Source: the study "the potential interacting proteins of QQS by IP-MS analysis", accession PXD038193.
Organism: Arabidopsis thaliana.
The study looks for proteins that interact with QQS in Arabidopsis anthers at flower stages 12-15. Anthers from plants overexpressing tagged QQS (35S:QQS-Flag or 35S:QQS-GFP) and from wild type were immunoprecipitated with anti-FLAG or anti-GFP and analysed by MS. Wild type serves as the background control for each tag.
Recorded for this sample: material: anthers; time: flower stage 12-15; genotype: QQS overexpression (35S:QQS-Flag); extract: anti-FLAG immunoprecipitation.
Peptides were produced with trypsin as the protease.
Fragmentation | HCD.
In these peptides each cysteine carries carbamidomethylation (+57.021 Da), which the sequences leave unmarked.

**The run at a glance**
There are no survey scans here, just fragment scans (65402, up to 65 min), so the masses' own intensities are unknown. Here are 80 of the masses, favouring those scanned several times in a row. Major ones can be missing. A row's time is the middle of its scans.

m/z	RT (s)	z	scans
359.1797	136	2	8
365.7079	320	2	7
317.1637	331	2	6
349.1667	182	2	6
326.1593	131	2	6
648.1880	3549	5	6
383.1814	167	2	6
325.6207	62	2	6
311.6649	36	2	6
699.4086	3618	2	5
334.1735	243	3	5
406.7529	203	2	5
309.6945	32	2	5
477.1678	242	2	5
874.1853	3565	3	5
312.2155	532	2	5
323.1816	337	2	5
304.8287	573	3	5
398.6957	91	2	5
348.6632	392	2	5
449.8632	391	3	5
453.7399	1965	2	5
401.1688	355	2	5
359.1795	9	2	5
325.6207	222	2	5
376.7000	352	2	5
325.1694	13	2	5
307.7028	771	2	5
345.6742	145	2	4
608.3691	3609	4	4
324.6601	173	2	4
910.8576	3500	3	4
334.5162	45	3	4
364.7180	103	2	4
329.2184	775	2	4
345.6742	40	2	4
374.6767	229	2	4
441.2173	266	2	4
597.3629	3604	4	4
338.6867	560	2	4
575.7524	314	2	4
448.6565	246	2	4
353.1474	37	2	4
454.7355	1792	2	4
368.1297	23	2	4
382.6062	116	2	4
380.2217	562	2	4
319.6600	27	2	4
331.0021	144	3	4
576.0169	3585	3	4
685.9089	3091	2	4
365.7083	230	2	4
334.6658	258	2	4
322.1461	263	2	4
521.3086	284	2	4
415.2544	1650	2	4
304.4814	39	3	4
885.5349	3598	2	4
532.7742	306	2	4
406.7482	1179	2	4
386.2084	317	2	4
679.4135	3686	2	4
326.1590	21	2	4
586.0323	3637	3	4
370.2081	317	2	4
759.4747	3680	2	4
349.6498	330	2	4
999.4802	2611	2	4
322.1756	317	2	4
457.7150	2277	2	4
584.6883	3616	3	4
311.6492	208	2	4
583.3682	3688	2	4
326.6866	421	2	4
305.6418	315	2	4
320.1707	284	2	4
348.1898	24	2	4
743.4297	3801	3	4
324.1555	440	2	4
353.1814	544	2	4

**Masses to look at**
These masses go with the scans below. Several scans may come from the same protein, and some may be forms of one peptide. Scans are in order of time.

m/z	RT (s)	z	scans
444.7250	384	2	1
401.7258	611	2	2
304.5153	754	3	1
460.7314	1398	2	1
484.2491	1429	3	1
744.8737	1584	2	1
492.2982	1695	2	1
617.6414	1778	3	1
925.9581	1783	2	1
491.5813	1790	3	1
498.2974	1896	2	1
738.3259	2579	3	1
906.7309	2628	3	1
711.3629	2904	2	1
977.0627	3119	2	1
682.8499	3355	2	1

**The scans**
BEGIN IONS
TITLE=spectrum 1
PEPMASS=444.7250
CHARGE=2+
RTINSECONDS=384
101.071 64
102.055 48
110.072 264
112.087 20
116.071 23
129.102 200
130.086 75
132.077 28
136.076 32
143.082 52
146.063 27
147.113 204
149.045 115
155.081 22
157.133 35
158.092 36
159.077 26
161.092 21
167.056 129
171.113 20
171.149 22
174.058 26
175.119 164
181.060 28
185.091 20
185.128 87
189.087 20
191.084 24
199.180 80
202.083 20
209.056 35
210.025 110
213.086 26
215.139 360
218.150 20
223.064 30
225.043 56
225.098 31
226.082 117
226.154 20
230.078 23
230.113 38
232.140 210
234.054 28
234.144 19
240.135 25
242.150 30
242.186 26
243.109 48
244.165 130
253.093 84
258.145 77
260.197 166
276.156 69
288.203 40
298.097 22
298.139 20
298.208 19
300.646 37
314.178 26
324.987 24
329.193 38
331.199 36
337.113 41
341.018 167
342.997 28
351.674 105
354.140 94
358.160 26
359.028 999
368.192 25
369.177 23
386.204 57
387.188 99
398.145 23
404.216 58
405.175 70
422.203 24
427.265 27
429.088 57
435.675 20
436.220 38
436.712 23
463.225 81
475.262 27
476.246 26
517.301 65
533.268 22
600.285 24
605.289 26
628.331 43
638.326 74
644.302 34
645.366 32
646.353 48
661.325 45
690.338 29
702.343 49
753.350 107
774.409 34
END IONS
Rank 1: ENQLQEK (0.98)
From: 3-oxo-Delta(4,5)-steroid 5-beta-reductase (VEP1, Q9STX2)
Annotated peaks: {"imm. Q": 101.071, "a1": 102.055, "y1-H2O": 129.102, "y1-NH3": 130.086, "y1": 147.113, "b2-H2O": 226.082, "y2-H2O": 258.145, "y2": 276.156, "y5-H2O 2+": 314.178, "b3-H2O": 354.140, "y3-H2O": 386.204, "y3-NH3": 387.188, "y3": 404.216, "parent-NH3 2+": 436.220, "y4": 517.301, "y5-NH3": 628.331, "y5": 645.366}

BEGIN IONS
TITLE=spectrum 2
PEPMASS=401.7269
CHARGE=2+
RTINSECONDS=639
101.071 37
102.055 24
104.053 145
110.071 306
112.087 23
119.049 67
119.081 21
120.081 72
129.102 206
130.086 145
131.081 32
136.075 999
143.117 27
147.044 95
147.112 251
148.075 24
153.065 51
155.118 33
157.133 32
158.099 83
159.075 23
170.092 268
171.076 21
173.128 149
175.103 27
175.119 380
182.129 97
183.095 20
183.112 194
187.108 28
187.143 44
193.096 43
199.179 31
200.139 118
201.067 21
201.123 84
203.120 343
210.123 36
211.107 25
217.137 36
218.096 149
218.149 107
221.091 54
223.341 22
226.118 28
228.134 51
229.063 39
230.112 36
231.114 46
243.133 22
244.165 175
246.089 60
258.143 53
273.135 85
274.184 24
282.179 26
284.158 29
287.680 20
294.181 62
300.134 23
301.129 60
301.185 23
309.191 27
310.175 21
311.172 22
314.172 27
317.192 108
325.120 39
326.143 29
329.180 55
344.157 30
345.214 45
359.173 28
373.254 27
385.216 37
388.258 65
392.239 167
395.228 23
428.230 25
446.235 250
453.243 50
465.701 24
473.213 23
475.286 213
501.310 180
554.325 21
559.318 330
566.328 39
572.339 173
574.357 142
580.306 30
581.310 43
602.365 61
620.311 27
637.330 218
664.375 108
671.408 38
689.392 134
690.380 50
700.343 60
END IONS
Rank 1: MVAGVTPK (0.99)
From: Succinate--CoA ligase [ADP-forming] subunit alpha-1, mitochondrial (At5g08300, P68209) (or a close relative)
Annotated peaks: {"imm. M": 104.053, "y1-H2O": 129.102, "y1-NH3": 130.086, "y1": 147.112, "a2": 203.120, "b2": 231.114, "y2": 244.165, "y3": 345.214, "b4": 359.173, "y6-H2O": 554.325, "y6": 572.339, "y7": 671.408}

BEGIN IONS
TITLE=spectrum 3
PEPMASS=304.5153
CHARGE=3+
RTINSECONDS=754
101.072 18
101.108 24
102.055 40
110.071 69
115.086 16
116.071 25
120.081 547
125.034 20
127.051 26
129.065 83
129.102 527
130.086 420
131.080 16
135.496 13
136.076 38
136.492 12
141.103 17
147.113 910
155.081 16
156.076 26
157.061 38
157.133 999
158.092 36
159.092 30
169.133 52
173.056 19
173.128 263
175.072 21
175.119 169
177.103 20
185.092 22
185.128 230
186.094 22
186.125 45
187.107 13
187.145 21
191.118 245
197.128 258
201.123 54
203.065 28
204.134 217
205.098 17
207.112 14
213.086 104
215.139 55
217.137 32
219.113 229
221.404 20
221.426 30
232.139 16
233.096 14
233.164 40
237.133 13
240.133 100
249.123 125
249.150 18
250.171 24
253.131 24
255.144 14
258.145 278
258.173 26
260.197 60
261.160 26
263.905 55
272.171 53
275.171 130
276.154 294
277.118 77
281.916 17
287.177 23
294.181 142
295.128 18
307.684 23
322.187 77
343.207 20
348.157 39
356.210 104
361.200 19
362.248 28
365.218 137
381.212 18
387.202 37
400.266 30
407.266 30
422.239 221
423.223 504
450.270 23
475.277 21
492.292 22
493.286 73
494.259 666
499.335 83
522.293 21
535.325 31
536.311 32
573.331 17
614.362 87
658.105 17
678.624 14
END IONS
Rank 1: SLPDVKPR (0.99)
From: Topless-related protein 4 (TPR4, Q27GK7)
Annotated peaks: {"imm. K": 101.108, "y1-NH3": 158.092, "a2": 173.128, "y1": 175.119, "b2": 201.123, "y4 2+": 250.171, "y2-NH3": 255.144, "y2": 272.171, "y5 2+": 307.684, "y6 2+": 356.210, "y3": 400.266, "b5-H2O": 494.259, "y4": 499.335, "y5": 614.362}

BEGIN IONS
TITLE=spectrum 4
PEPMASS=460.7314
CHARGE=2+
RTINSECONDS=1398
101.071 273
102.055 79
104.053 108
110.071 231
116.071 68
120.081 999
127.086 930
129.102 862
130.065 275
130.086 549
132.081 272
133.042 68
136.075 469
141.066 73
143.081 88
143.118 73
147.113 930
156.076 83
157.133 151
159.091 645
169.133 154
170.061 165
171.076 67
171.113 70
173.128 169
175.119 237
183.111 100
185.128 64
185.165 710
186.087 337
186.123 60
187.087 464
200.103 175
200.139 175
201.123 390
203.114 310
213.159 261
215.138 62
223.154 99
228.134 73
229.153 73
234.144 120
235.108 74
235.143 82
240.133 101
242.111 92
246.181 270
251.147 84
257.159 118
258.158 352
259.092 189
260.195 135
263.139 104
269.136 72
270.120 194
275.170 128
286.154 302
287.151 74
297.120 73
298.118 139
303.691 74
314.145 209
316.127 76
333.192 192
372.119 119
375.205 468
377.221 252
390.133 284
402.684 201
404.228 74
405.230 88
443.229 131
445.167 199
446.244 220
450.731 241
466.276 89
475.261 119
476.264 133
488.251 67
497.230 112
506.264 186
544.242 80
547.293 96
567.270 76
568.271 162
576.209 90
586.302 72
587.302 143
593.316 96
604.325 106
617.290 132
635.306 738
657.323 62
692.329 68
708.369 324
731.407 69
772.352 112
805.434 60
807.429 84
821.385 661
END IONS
Rank 1: VWEEMVK (0.99)
From: 3-oxo-Delta(4,5)-steroid 5-beta-reductase (VEP1, Q9STX2)
Annotated peaks: {"imm. E": 102.055, "imm. M": 104.053, "y1-H2O": 129.102, "y1-NH3": 130.086, "y1": 147.113, "imm. W": 159.091, "y2-NH3": 229.153, "y2": 246.181, "a2": 258.158, "b2": 286.154, "int(EEM-H2O)": 372.119, "y3": 377.221, "int(EEM)": 390.133, "y6-NH3 2+": 402.684, "y4-H2O": 488.251, "y4": 506.264, "b4": 544.242, "int(WEEM)": 576.209, "y5-H2O": 617.290, "y5": 635.306, "y6": 821.385}

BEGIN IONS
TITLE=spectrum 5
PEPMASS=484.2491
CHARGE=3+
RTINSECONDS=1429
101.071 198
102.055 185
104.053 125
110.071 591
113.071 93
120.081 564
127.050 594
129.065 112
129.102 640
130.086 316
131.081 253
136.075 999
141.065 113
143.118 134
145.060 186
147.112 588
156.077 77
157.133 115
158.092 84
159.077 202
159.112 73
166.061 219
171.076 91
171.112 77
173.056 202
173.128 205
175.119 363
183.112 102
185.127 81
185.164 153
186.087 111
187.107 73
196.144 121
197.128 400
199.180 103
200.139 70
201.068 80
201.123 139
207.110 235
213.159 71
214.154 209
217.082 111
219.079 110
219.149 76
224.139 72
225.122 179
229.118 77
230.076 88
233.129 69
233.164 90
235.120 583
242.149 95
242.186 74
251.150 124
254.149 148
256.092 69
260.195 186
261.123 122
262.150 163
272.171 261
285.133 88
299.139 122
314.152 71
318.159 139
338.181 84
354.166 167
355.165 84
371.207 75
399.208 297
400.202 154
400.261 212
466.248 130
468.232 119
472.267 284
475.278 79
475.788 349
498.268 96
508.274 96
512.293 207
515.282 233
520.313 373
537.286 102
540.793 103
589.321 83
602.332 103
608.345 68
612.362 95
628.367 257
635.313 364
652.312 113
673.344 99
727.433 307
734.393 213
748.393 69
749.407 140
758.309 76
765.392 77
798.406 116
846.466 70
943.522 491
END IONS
Rank 1: ASDPHPPAAVFVDK (0.99)
From: Succinate--CoA ligase [ADP-forming] subunit alpha-1, mitochondrial (At5g08300, P68209)
Annotated peaks: {"imm. H": 110.071, "imm. F": 120.081, "y1-H2O": 129.102, "y1-NH3": 130.086, "a2": 131.081, "b2-H2O": 141.065, "y1": 147.112, "b2": 159.077, "int(AAV)": 242.149, "b3-H2O": 256.092, "y9 2+": 472.267, "y4": 508.274, "y10 2+": 540.793, "y11 2+": 589.321, "y7": 749.407, "y8": 846.466, "y9": 943.522}

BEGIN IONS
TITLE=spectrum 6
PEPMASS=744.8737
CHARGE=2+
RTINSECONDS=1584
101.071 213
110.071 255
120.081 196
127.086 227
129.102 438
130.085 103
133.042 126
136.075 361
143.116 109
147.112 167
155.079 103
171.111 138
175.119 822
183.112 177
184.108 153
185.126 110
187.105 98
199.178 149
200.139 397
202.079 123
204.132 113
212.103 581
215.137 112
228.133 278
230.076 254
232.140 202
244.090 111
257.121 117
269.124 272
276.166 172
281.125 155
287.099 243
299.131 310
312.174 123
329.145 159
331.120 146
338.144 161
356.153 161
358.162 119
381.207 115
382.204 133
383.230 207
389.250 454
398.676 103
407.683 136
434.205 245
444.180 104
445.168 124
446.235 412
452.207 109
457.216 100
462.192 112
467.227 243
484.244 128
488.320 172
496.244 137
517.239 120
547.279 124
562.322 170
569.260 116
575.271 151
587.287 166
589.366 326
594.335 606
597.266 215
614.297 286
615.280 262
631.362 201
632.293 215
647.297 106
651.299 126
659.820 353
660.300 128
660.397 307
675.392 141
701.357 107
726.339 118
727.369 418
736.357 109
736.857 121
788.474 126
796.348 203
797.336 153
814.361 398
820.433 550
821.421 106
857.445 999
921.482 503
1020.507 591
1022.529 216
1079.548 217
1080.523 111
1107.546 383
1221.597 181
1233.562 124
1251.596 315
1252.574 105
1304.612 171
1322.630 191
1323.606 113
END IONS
Rank 1: IGPNSYLPSNPSSR (0.99)
From: Topless-related protein 4 (TPR4, Q27GK7)
Annotated peaks: {"imm. Y": 136.075, "a2": 143.116, "b2": 171.111, "y1": 175.119, "int(GPN)": 269.124, "int(GPNS)": 356.153, "b4": 382.204, "y4": 446.235, "b5-NH3": 452.207, "b6-H2O": 614.297, "b6-NH3": 615.280, "b6": 632.293, "y12-NH3 2+": 651.299, "y12 2+": 659.820, "y7-H2O": 726.339, "b7-H2O": 727.369, "parent-NH3 2+": 736.357, "parent-NH3 2+ isotope": 736.857, "y8": 857.445, "y9": 1020.507, "y10": 1107.546, "y11": 1221.597}
Likely co-fragmented peptide: QVANATNDVAGDGTTCATVLTR [z=3] - b2 228.133, y2 276.166, y3 389.250, y4 488.320, y5 589.366, y6 660.397, b8 814.361, y7 820.433, y8 921.482, y9 1022.529, y10 1079.548, y12 1251.596, y13 1322.630

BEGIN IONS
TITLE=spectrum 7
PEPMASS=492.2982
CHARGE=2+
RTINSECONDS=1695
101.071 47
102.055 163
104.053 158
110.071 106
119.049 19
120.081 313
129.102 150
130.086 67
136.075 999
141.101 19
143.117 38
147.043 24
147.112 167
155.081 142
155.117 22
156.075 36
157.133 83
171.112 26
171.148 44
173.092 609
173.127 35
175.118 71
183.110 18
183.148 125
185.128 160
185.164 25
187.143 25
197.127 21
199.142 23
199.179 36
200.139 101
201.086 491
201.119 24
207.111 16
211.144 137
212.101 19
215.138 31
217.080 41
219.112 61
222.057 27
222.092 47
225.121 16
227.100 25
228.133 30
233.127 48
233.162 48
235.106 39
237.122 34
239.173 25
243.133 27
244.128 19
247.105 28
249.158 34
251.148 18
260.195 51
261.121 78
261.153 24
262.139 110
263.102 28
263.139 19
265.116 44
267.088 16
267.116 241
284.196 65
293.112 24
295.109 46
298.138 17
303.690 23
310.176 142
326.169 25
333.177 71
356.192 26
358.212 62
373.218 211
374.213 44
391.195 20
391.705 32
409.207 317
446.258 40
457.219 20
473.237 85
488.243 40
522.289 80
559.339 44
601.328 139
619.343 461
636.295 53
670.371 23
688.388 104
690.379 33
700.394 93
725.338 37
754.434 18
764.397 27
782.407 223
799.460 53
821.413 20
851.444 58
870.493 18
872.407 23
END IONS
Rank 1: LAVVIDPTR (0.90)
From: COP9 signalosome complex subunit 5a (CSN5A, Q8LAZ7) (or a close relative)
Annotated peaks: {"a2": 157.133, "y1": 175.118, "b2": 185.128, "b3": 284.196, "y3-NH3": 356.192, "y3": 373.218, "y4": 488.243, "y5": 601.328, "y6": 700.394, "y7": 799.460, "y8": 870.493}

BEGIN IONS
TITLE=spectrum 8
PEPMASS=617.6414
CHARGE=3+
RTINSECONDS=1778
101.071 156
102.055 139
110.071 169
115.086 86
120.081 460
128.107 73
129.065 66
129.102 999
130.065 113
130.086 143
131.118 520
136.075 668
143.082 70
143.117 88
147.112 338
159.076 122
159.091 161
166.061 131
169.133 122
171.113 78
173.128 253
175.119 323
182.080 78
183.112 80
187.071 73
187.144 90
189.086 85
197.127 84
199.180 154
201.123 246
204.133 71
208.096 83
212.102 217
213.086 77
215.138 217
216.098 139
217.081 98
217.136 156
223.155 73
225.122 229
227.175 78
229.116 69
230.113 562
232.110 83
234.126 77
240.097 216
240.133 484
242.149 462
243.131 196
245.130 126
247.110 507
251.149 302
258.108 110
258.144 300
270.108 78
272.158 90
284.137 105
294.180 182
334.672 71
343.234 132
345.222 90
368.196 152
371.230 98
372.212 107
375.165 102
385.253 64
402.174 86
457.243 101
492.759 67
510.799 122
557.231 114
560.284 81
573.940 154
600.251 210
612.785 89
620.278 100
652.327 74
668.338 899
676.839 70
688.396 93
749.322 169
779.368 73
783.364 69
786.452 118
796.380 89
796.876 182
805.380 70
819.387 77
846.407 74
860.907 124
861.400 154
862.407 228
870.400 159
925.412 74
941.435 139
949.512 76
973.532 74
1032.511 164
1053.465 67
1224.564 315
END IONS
Rank 1: IQQEKPWASDPNYFK (0.99)
From: COP9 signalosome complex subunit 5a (CSN5A, Q8LAZ7)
Annotated peaks: {"imm. Q": 101.071, "imm. E": 102.055, "imm. F": 120.081, "y1-H2O": 129.102, "y1-NH3": 130.086, "imm. Y": 136.075, "y1": 147.112, "imm. W": 159.091, "b2-NH3": 225.122, "b2": 242.149, "y2": 294.180, "y5 2+": 334.672, "int(PNY)": 375.165, "y3": 457.243, "int(PWASD)": 557.231, "y10 2+": 612.785, "y5": 668.338, "y11 2+": 676.839, "b13 2+": 779.368, "y6": 783.364, "y13-H2O 2+": 796.380, "y13-NH3 2+": 796.876, "y13 2+": 805.380, "y14-NH3 2+": 860.907, "y7": 870.400, "y8": 941.435, "y10": 1224.564}
Likely co-fragmented peptide: VTGLLECDGIR [z=2] - y1 175.119, b2 201.123, b3 258.144, y3 345.222, b4 371.230, y5 620.278, y6 749.322, y7 862.407, y9 1032.511

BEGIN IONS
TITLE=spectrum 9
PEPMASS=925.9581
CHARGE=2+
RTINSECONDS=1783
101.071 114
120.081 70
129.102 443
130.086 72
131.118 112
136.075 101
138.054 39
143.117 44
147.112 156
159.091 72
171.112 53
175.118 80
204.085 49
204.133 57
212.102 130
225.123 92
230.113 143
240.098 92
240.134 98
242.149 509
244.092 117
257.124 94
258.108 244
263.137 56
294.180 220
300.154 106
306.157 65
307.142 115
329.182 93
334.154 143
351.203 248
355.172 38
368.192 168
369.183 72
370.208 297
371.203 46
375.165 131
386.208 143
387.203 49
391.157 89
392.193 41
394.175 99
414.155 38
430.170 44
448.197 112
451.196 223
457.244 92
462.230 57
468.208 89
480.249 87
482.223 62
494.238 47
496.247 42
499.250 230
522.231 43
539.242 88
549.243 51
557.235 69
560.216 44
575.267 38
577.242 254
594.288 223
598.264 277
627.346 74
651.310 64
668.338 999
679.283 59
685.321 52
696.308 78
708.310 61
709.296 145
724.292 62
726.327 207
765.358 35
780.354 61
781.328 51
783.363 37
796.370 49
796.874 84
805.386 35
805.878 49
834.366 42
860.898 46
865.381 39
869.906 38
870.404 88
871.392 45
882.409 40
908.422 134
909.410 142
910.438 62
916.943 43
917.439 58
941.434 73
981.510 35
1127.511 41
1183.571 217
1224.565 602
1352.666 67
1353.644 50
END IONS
The same neutral mass as scan 8, at another charge and at about the same time. The peaks in common include that scan's y2, y3, y5, y6, y7, y8, y10 and y13 2+.
Rank 1: IQQEKPWASDPNYFK (0.99)
From: COP9 signalosome complex subunit 5a (CSN5A, Q8LAZ7)
Annotated peaks: {"imm. Q": 101.071, "imm. F": 120.081, "y1-H2O": 129.102, "y1-NH3": 130.086, "imm. Y": 136.075, "y1": 147.112, "imm. W": 159.091, "int(PN)": 212.102, "b2-NH3": 225.123, "int(QE-CO)": 230.113, "int(QE-H2O)": 240.098, "b2": 242.149, "int(QQ)": 257.124, "int(QE)": 258.108, "y2": 294.180, "b3": 370.208, "int(PNY)": 375.165, "y3": 457.244, "b4-NH3": 482.223, "b4": 499.250, "int(PNYF)": 522.231, "int(PWASD)": 557.235, "b5": 627.346, "y5-NH3": 651.310, "y5": 668.338, "y6-H2O": 765.358, "y6": 783.363, "y13-NH3 2+": 796.874, "y13 2+": 805.386, "y14-NH3 2+": 860.898, "y7": 870.404, "parent-H2O 2+": 916.943, "parent-NH3 2+": 917.439, "y8": 941.434, "b8": 981.510, "y9": 1127.511, "b10": 1183.571, "y10": 1224.565, "y11": 1352.666}

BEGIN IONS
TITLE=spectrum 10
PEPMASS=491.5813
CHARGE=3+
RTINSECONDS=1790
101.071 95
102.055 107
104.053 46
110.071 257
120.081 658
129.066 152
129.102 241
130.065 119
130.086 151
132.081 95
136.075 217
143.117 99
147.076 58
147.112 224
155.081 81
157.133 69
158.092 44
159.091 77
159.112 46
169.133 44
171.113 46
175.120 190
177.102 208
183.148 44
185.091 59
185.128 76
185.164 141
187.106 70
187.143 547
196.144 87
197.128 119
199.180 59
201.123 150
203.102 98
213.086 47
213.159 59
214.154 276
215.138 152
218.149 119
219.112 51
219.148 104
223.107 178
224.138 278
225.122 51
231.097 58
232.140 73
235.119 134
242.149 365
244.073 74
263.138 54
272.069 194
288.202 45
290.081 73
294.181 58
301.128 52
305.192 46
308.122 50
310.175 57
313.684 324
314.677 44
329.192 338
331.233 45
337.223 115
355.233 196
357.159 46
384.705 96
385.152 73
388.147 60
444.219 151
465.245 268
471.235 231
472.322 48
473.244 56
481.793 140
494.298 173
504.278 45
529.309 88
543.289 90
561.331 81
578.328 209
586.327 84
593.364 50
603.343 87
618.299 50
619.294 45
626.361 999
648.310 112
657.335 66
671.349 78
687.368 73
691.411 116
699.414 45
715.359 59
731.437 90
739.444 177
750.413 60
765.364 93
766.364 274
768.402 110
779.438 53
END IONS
Rank 1: HYLGPFTNVDGPR (0.99)
From: 3-oxo-Delta(4,5)-steroid 5-beta-reductase (VEP1, Q9STX2)
Annotated peaks: {"imm. H": 110.071, "imm. F": 120.081, "imm. Y": 136.075, "y1-NH3": 158.092, "y1": 175.120, "y5-H2O 2+": 263.138, "b2": 301.128, "y3": 329.192, "y4": 444.219, "b4": 471.235, "y5": 543.289, "y6": 657.335, "b6": 715.359}

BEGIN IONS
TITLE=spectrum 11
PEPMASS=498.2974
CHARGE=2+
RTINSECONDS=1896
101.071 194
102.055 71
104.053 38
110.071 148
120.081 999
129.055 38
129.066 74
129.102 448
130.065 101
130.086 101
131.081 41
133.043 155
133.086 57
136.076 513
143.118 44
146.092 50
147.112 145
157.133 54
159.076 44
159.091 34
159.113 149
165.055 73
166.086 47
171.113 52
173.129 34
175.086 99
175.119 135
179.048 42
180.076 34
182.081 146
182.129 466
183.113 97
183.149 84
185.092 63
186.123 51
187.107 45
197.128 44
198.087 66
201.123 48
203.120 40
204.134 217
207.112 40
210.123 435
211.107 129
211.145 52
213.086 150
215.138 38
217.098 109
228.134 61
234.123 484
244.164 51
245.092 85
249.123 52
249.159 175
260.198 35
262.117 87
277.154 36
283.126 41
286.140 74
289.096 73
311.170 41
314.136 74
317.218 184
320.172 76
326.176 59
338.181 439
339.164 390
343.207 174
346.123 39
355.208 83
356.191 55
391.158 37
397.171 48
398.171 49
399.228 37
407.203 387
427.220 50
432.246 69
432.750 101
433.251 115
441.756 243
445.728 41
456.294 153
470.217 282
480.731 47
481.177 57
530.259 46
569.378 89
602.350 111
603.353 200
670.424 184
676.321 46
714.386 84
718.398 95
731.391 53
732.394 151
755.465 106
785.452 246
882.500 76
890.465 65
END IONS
Rank 1: LPDTLLPAR (0.90)
From: Topless-related protein 4 (TPR4, Q27GK7)
Annotated peaks: {"y1": 175.119, "a2": 183.149, "b2": 211.145, "b3": 326.176, "y3": 343.207, "b4": 427.220, "y8-H2O 2+": 432.750, "y8 2+": 441.756, "y4": 456.294, "y5": 569.378, "y6": 670.424, "y7": 785.452, "y8": 882.500}
Likely co-fragmented peptide: NFEGLDLGK [z=2] - y1 147.112, y2 204.134, b2 262.117, y3 317.218, b3 391.158, y4 432.246, y6 602.350, y7 731.391

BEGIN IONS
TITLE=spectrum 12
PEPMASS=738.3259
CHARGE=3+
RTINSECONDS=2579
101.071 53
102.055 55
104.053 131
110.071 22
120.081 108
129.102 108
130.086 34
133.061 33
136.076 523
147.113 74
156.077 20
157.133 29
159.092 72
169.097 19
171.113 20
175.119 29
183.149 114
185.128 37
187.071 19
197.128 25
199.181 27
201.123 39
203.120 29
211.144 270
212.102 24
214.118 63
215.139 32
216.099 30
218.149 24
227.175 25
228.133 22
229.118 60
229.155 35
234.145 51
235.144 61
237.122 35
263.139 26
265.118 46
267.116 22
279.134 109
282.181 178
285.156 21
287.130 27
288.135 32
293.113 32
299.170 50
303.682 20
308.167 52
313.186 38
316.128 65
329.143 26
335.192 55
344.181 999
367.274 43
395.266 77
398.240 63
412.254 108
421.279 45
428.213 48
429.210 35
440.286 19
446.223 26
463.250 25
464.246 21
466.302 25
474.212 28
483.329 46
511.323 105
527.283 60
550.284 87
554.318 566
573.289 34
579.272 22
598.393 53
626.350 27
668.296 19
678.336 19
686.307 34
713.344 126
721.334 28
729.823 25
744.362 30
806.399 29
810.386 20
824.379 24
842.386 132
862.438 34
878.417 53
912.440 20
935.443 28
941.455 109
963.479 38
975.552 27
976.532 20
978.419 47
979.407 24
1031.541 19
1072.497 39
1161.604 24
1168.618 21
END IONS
Rank 1: VNAQSDAYEYMVEYSQTSK (0.99)
From: COP9 signalosome complex subunit 5a (CSN5A, Q8LAZ7)
Annotated peaks: {"imm. Q": 101.071, "imm. E": 102.055, "imm. M": 104.053, "y1-H2O": 129.102, "y1-NH3": 130.086, "imm. Y": 136.076, "y1": 147.113, "y3-H2O 2+": 159.092, "b2": 214.118, "y2": 234.145, "b3": 285.156, "y3": 335.192, "y4-NH3": 446.223, "y4": 463.250, "y5": 550.284, "b7-H2O": 668.296, "b7": 686.307, "y6": 713.344, "y7-H2O": 824.379, "y7": 842.386, "y8": 941.455, "b9": 978.419, "y9": 1072.497}

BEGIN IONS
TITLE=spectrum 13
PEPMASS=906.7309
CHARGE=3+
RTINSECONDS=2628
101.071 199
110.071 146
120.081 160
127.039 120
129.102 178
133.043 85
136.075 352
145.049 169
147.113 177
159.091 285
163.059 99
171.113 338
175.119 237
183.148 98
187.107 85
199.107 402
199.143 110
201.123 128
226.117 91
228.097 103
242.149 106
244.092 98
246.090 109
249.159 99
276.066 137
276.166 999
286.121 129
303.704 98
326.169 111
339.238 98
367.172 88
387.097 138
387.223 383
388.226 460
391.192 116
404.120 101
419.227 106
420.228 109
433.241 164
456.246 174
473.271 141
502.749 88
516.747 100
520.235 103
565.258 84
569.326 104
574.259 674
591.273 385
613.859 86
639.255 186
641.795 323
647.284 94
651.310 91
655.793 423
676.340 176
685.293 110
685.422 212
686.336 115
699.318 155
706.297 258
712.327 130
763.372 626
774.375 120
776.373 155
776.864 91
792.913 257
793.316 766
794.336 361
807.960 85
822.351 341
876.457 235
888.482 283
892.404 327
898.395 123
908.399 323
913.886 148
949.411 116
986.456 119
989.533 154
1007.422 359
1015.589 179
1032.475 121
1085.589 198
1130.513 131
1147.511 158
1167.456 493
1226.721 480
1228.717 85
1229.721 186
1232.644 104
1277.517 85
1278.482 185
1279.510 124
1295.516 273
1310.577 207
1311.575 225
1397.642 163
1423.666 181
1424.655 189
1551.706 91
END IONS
Rank 1: PTWNADHPIDYIQCDVSDAEDTR (0.99)
From: 3-oxo-Delta(4,5)-steroid 5-beta-reductase (VEP1, Q9STX2)
Annotated peaks: {"imm. Q": 101.071, "imm. H": 110.071, "imm. C(cam)": 133.043, "imm. Y": 136.075, "imm. W": 159.091, "a2": 171.113, "y1": 175.119, "int(VS)": 187.107, "b2": 199.107, "int(IQ)": 242.149, "int(CD)": 276.066, "y2": 276.166, "int(PID)": 326.169, "b3-H2O": 367.172, "y3": 391.192, "int(QCD)": 404.120, "b9 2+": 516.747, "y4": 520.235, "b10-H2O 2+": 565.258, "b10 2+": 574.259, "y5": 591.273, "y11-H2O 2+": 639.255, "b11-NH3 2+": 647.284, "b11 2+": 655.793, "b6": 685.293, "y6": 706.297, "b12 2+": 712.327, "b13 2+": 776.373, "b7": 822.351, "y8": 892.404, "b15 2+": 913.886, "y9": 1007.422, "b9": 1032.475, "b10": 1147.511, "y10": 1167.456, "y11-H2O": 1277.517, "y11-NH3": 1278.482, "y11": 1295.516, "b11": 1310.577, "b11 isotope": 1311.575, "b12": 1423.666, "b13": 1551.706}

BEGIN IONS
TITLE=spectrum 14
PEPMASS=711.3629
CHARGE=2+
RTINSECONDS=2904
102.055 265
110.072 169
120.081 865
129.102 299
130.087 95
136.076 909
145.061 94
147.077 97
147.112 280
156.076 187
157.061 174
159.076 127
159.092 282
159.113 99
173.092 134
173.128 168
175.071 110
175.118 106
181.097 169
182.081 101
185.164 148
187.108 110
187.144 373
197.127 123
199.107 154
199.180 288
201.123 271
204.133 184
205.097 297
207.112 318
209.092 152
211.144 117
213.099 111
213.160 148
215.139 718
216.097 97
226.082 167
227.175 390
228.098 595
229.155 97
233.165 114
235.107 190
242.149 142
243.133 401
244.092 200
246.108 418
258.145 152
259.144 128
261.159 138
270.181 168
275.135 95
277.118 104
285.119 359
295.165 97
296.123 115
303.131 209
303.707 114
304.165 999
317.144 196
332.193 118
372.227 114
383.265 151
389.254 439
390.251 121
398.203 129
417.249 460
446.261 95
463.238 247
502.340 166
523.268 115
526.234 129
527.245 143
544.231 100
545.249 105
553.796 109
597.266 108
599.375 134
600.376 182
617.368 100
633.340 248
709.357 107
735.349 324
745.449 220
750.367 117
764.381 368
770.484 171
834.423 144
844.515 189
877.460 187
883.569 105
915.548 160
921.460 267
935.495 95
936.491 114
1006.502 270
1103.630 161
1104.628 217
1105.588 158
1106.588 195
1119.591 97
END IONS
Rank 1: SGGTIEIMGLMQGK (0.98)
From: COP9 signalosome complex subunit 5a (CSN5A, Q8LAZ7) (or a close relative)
Annotated peaks: {"imm. E": 102.055, "y1-H2O": 129.102, "y1-NH3": 130.087, "b2": 145.061, "y1": 147.112, "y2-NH3": 187.108, "y2": 204.133, "a4": 275.135, "b4-H2O": 285.119, "b4": 303.131, "y3": 332.193, "b5-H2O": 398.203, "y4": 463.238, "b6-H2O": 527.245, "b6": 545.249, "y6": 633.340, "y7": 764.381, "y8": 877.460, "y9": 1006.502, "y10": 1119.591}

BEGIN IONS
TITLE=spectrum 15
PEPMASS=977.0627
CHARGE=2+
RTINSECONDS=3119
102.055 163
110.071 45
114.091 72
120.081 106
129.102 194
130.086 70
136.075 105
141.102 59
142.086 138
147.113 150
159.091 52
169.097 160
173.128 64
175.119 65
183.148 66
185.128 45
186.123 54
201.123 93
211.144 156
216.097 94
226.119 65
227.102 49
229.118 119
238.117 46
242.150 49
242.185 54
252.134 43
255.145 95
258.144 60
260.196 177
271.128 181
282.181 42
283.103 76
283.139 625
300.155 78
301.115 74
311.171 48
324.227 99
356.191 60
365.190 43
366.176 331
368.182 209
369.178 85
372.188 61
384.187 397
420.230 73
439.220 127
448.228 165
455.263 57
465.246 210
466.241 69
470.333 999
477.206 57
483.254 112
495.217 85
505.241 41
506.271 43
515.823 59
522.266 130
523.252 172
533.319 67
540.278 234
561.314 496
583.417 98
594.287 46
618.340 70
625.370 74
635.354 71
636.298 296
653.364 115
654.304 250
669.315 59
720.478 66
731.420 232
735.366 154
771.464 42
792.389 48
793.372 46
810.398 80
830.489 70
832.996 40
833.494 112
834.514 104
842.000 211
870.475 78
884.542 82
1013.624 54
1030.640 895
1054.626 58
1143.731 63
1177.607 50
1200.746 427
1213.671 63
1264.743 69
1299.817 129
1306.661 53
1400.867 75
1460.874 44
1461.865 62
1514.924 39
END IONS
Rank 1: (ac)-VEPANTVGIPVNHIPLLK (0.99)
From: UDP-arabinopyranose mutase 1 (RGP1, Q9SRT9)
Annotated peaks: {"imm. E": 102.055, "imm. H": 110.071, "a1": 114.091, "y1-H2O": 129.102, "y1-NH3": 130.086, "int(PA-CO)": 141.102, "b1": 142.086, "y1": 147.113, "int(PA)": 169.097, "int(TV-CO)": 173.128, "int(IP-CO)": 183.148, "int(TV)": 201.123, "int(IP)": 211.144, "int(NT)": 216.097, "int(EP)": 227.102, "y2-H2O": 242.185, "int(TVG)": 258.144, "y2": 260.196, "b2": 271.128, "int(PAN)": 283.139, "int(PVN)": 311.171, "int(IPL)": 324.227, "int(NHI)": 365.190, "b3": 368.182, "int(NTVG)": 372.188, "int(PANT)": 384.187, "b4": 439.220, "int(PVNH)": 448.228, "y4": 470.333, "int(PANTV)": 483.254, "y9 2+": 515.823, "int(PANTVG)": 540.278, "int(PVNHI)": 561.314, "y5": 583.417, "b6-H2O": 636.298, "b6": 654.304, "y6": 720.478, "b7-H2O": 735.366, "b8-H2O": 792.389, "b8-NH3": 793.372, "b8": 810.398, "y16-H2O 2+": 832.996, "y16-NH3 2+": 833.494, "y7": 834.514, "y16 2+": 842.000, "y9": 1030.640, "y10": 1143.731, "y11": 1200.746, "y12": 1299.817, "y13": 1400.867}

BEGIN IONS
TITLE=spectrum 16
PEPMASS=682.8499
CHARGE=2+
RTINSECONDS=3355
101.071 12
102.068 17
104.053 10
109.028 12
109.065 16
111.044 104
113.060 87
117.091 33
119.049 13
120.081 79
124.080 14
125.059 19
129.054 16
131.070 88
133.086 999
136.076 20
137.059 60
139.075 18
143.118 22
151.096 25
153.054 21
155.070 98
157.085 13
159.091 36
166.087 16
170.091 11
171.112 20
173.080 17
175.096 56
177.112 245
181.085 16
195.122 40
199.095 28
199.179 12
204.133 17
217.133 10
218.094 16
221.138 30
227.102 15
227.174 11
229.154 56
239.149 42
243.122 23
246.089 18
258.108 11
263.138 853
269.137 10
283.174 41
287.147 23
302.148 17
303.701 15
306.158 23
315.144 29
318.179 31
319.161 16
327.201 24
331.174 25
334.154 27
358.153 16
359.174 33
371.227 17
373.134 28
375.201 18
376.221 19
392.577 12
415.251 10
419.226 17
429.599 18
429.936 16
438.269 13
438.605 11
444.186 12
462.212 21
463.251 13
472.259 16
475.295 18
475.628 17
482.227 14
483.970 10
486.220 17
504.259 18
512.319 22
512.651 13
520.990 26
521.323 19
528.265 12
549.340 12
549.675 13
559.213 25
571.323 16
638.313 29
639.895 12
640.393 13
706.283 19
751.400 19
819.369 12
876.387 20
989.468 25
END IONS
Rank 1: GIFWQEDIIPF (0.99)
From: UDP-arabinopyranose mutase 1 (RGP1, Q9SRT9)
Annotated peaks: {"imm. Q": 101.071, "imm. F": 120.081, "a2": 143.118, "imm. W": 159.091, "y1": 166.087, "b2": 171.112, "y2": 263.138, "b3": 318.179, "int(QED)": 373.134, "y3": 376.221, "int(WQE)": 444.186, "int(FWQ)": 462.212, "int(QEDI)": 486.220, "b4": 504.259, "int(WQED)": 559.213, "b7": 876.387, "b8": 989.468}

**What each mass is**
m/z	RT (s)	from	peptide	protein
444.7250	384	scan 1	ENQLQEK	VEP1
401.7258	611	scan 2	MVAGVTPK	At5g08300 (or a close relative)
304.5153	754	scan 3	SLPDVKPR	TPR4
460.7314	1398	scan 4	VWEEMVK	VEP1
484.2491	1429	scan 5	ASDPHPPAAVFVDK	At5g08300
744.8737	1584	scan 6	IGPNSYLPSNPSSR	TPR4
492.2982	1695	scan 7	LAVVIDPTR	CSN5A (or a close relative)
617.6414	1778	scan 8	IQQEKPWASDPNYFK	CSN5A
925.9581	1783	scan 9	IQQEKPWASDPNYFK	CSN5A
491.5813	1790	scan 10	HYLGPFTNVDGPR	VEP1
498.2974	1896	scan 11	LPDTLLPAR	TPR4
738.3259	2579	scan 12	VNAQSDAYEYMVEYSQTSK	CSN5A
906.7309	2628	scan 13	PTWNADHPIDYIQCDVSDAEDTR	VEP1
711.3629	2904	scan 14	SGGTIEIMGLMQGK	CSN5A (or a close relative)
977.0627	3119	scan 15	(ac)-VEPANTVGIPVNHIPLLK	RGP1
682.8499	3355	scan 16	GIFWQEDIIPF	RGP1

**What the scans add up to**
- Scans 1, 4, 10 and 13: 4 peptides of 3-oxo-Delta(4,5)-steroid 5-beta-reductase (VEP1, Q9STX2). These scans cover residues 67-89, 148-160 and 319-332 of its 388 residues.
- Scans 2 and 5: 2 peptides of Succinate--CoA ligase [ADP-forming] subunit alpha-1, mitochondrial (At5g08300, P68209). These scans cover residues 43-56 and 84-91 of its 347 residues. 1 of the peptides could also come from a close relative.
- Scans 3, 6 and 11: 3 peptides of Topless-related protein 4 (TPR4, Q27GK7). These scans cover residues 738-745, 772-780 and 1060-1073 of its 1135 residues.
- Scans 7, 8, 9, 12 and 14: 4 peptides of COP9 signalosome complex subunit 5a (CSN5A, Q8LAZ7). These scans cover residues 43-57, 75-88, 111-129 and 170-178 of its 357 residues. 2 of the peptides could also come from a close relative.
- Scans 15 and 16: 2 peptides of UDP-arabinopyranose mutase 1 (RGP1, Q9SRT9). These scans cover residues 2-19 and 289-299 of its 357 residues.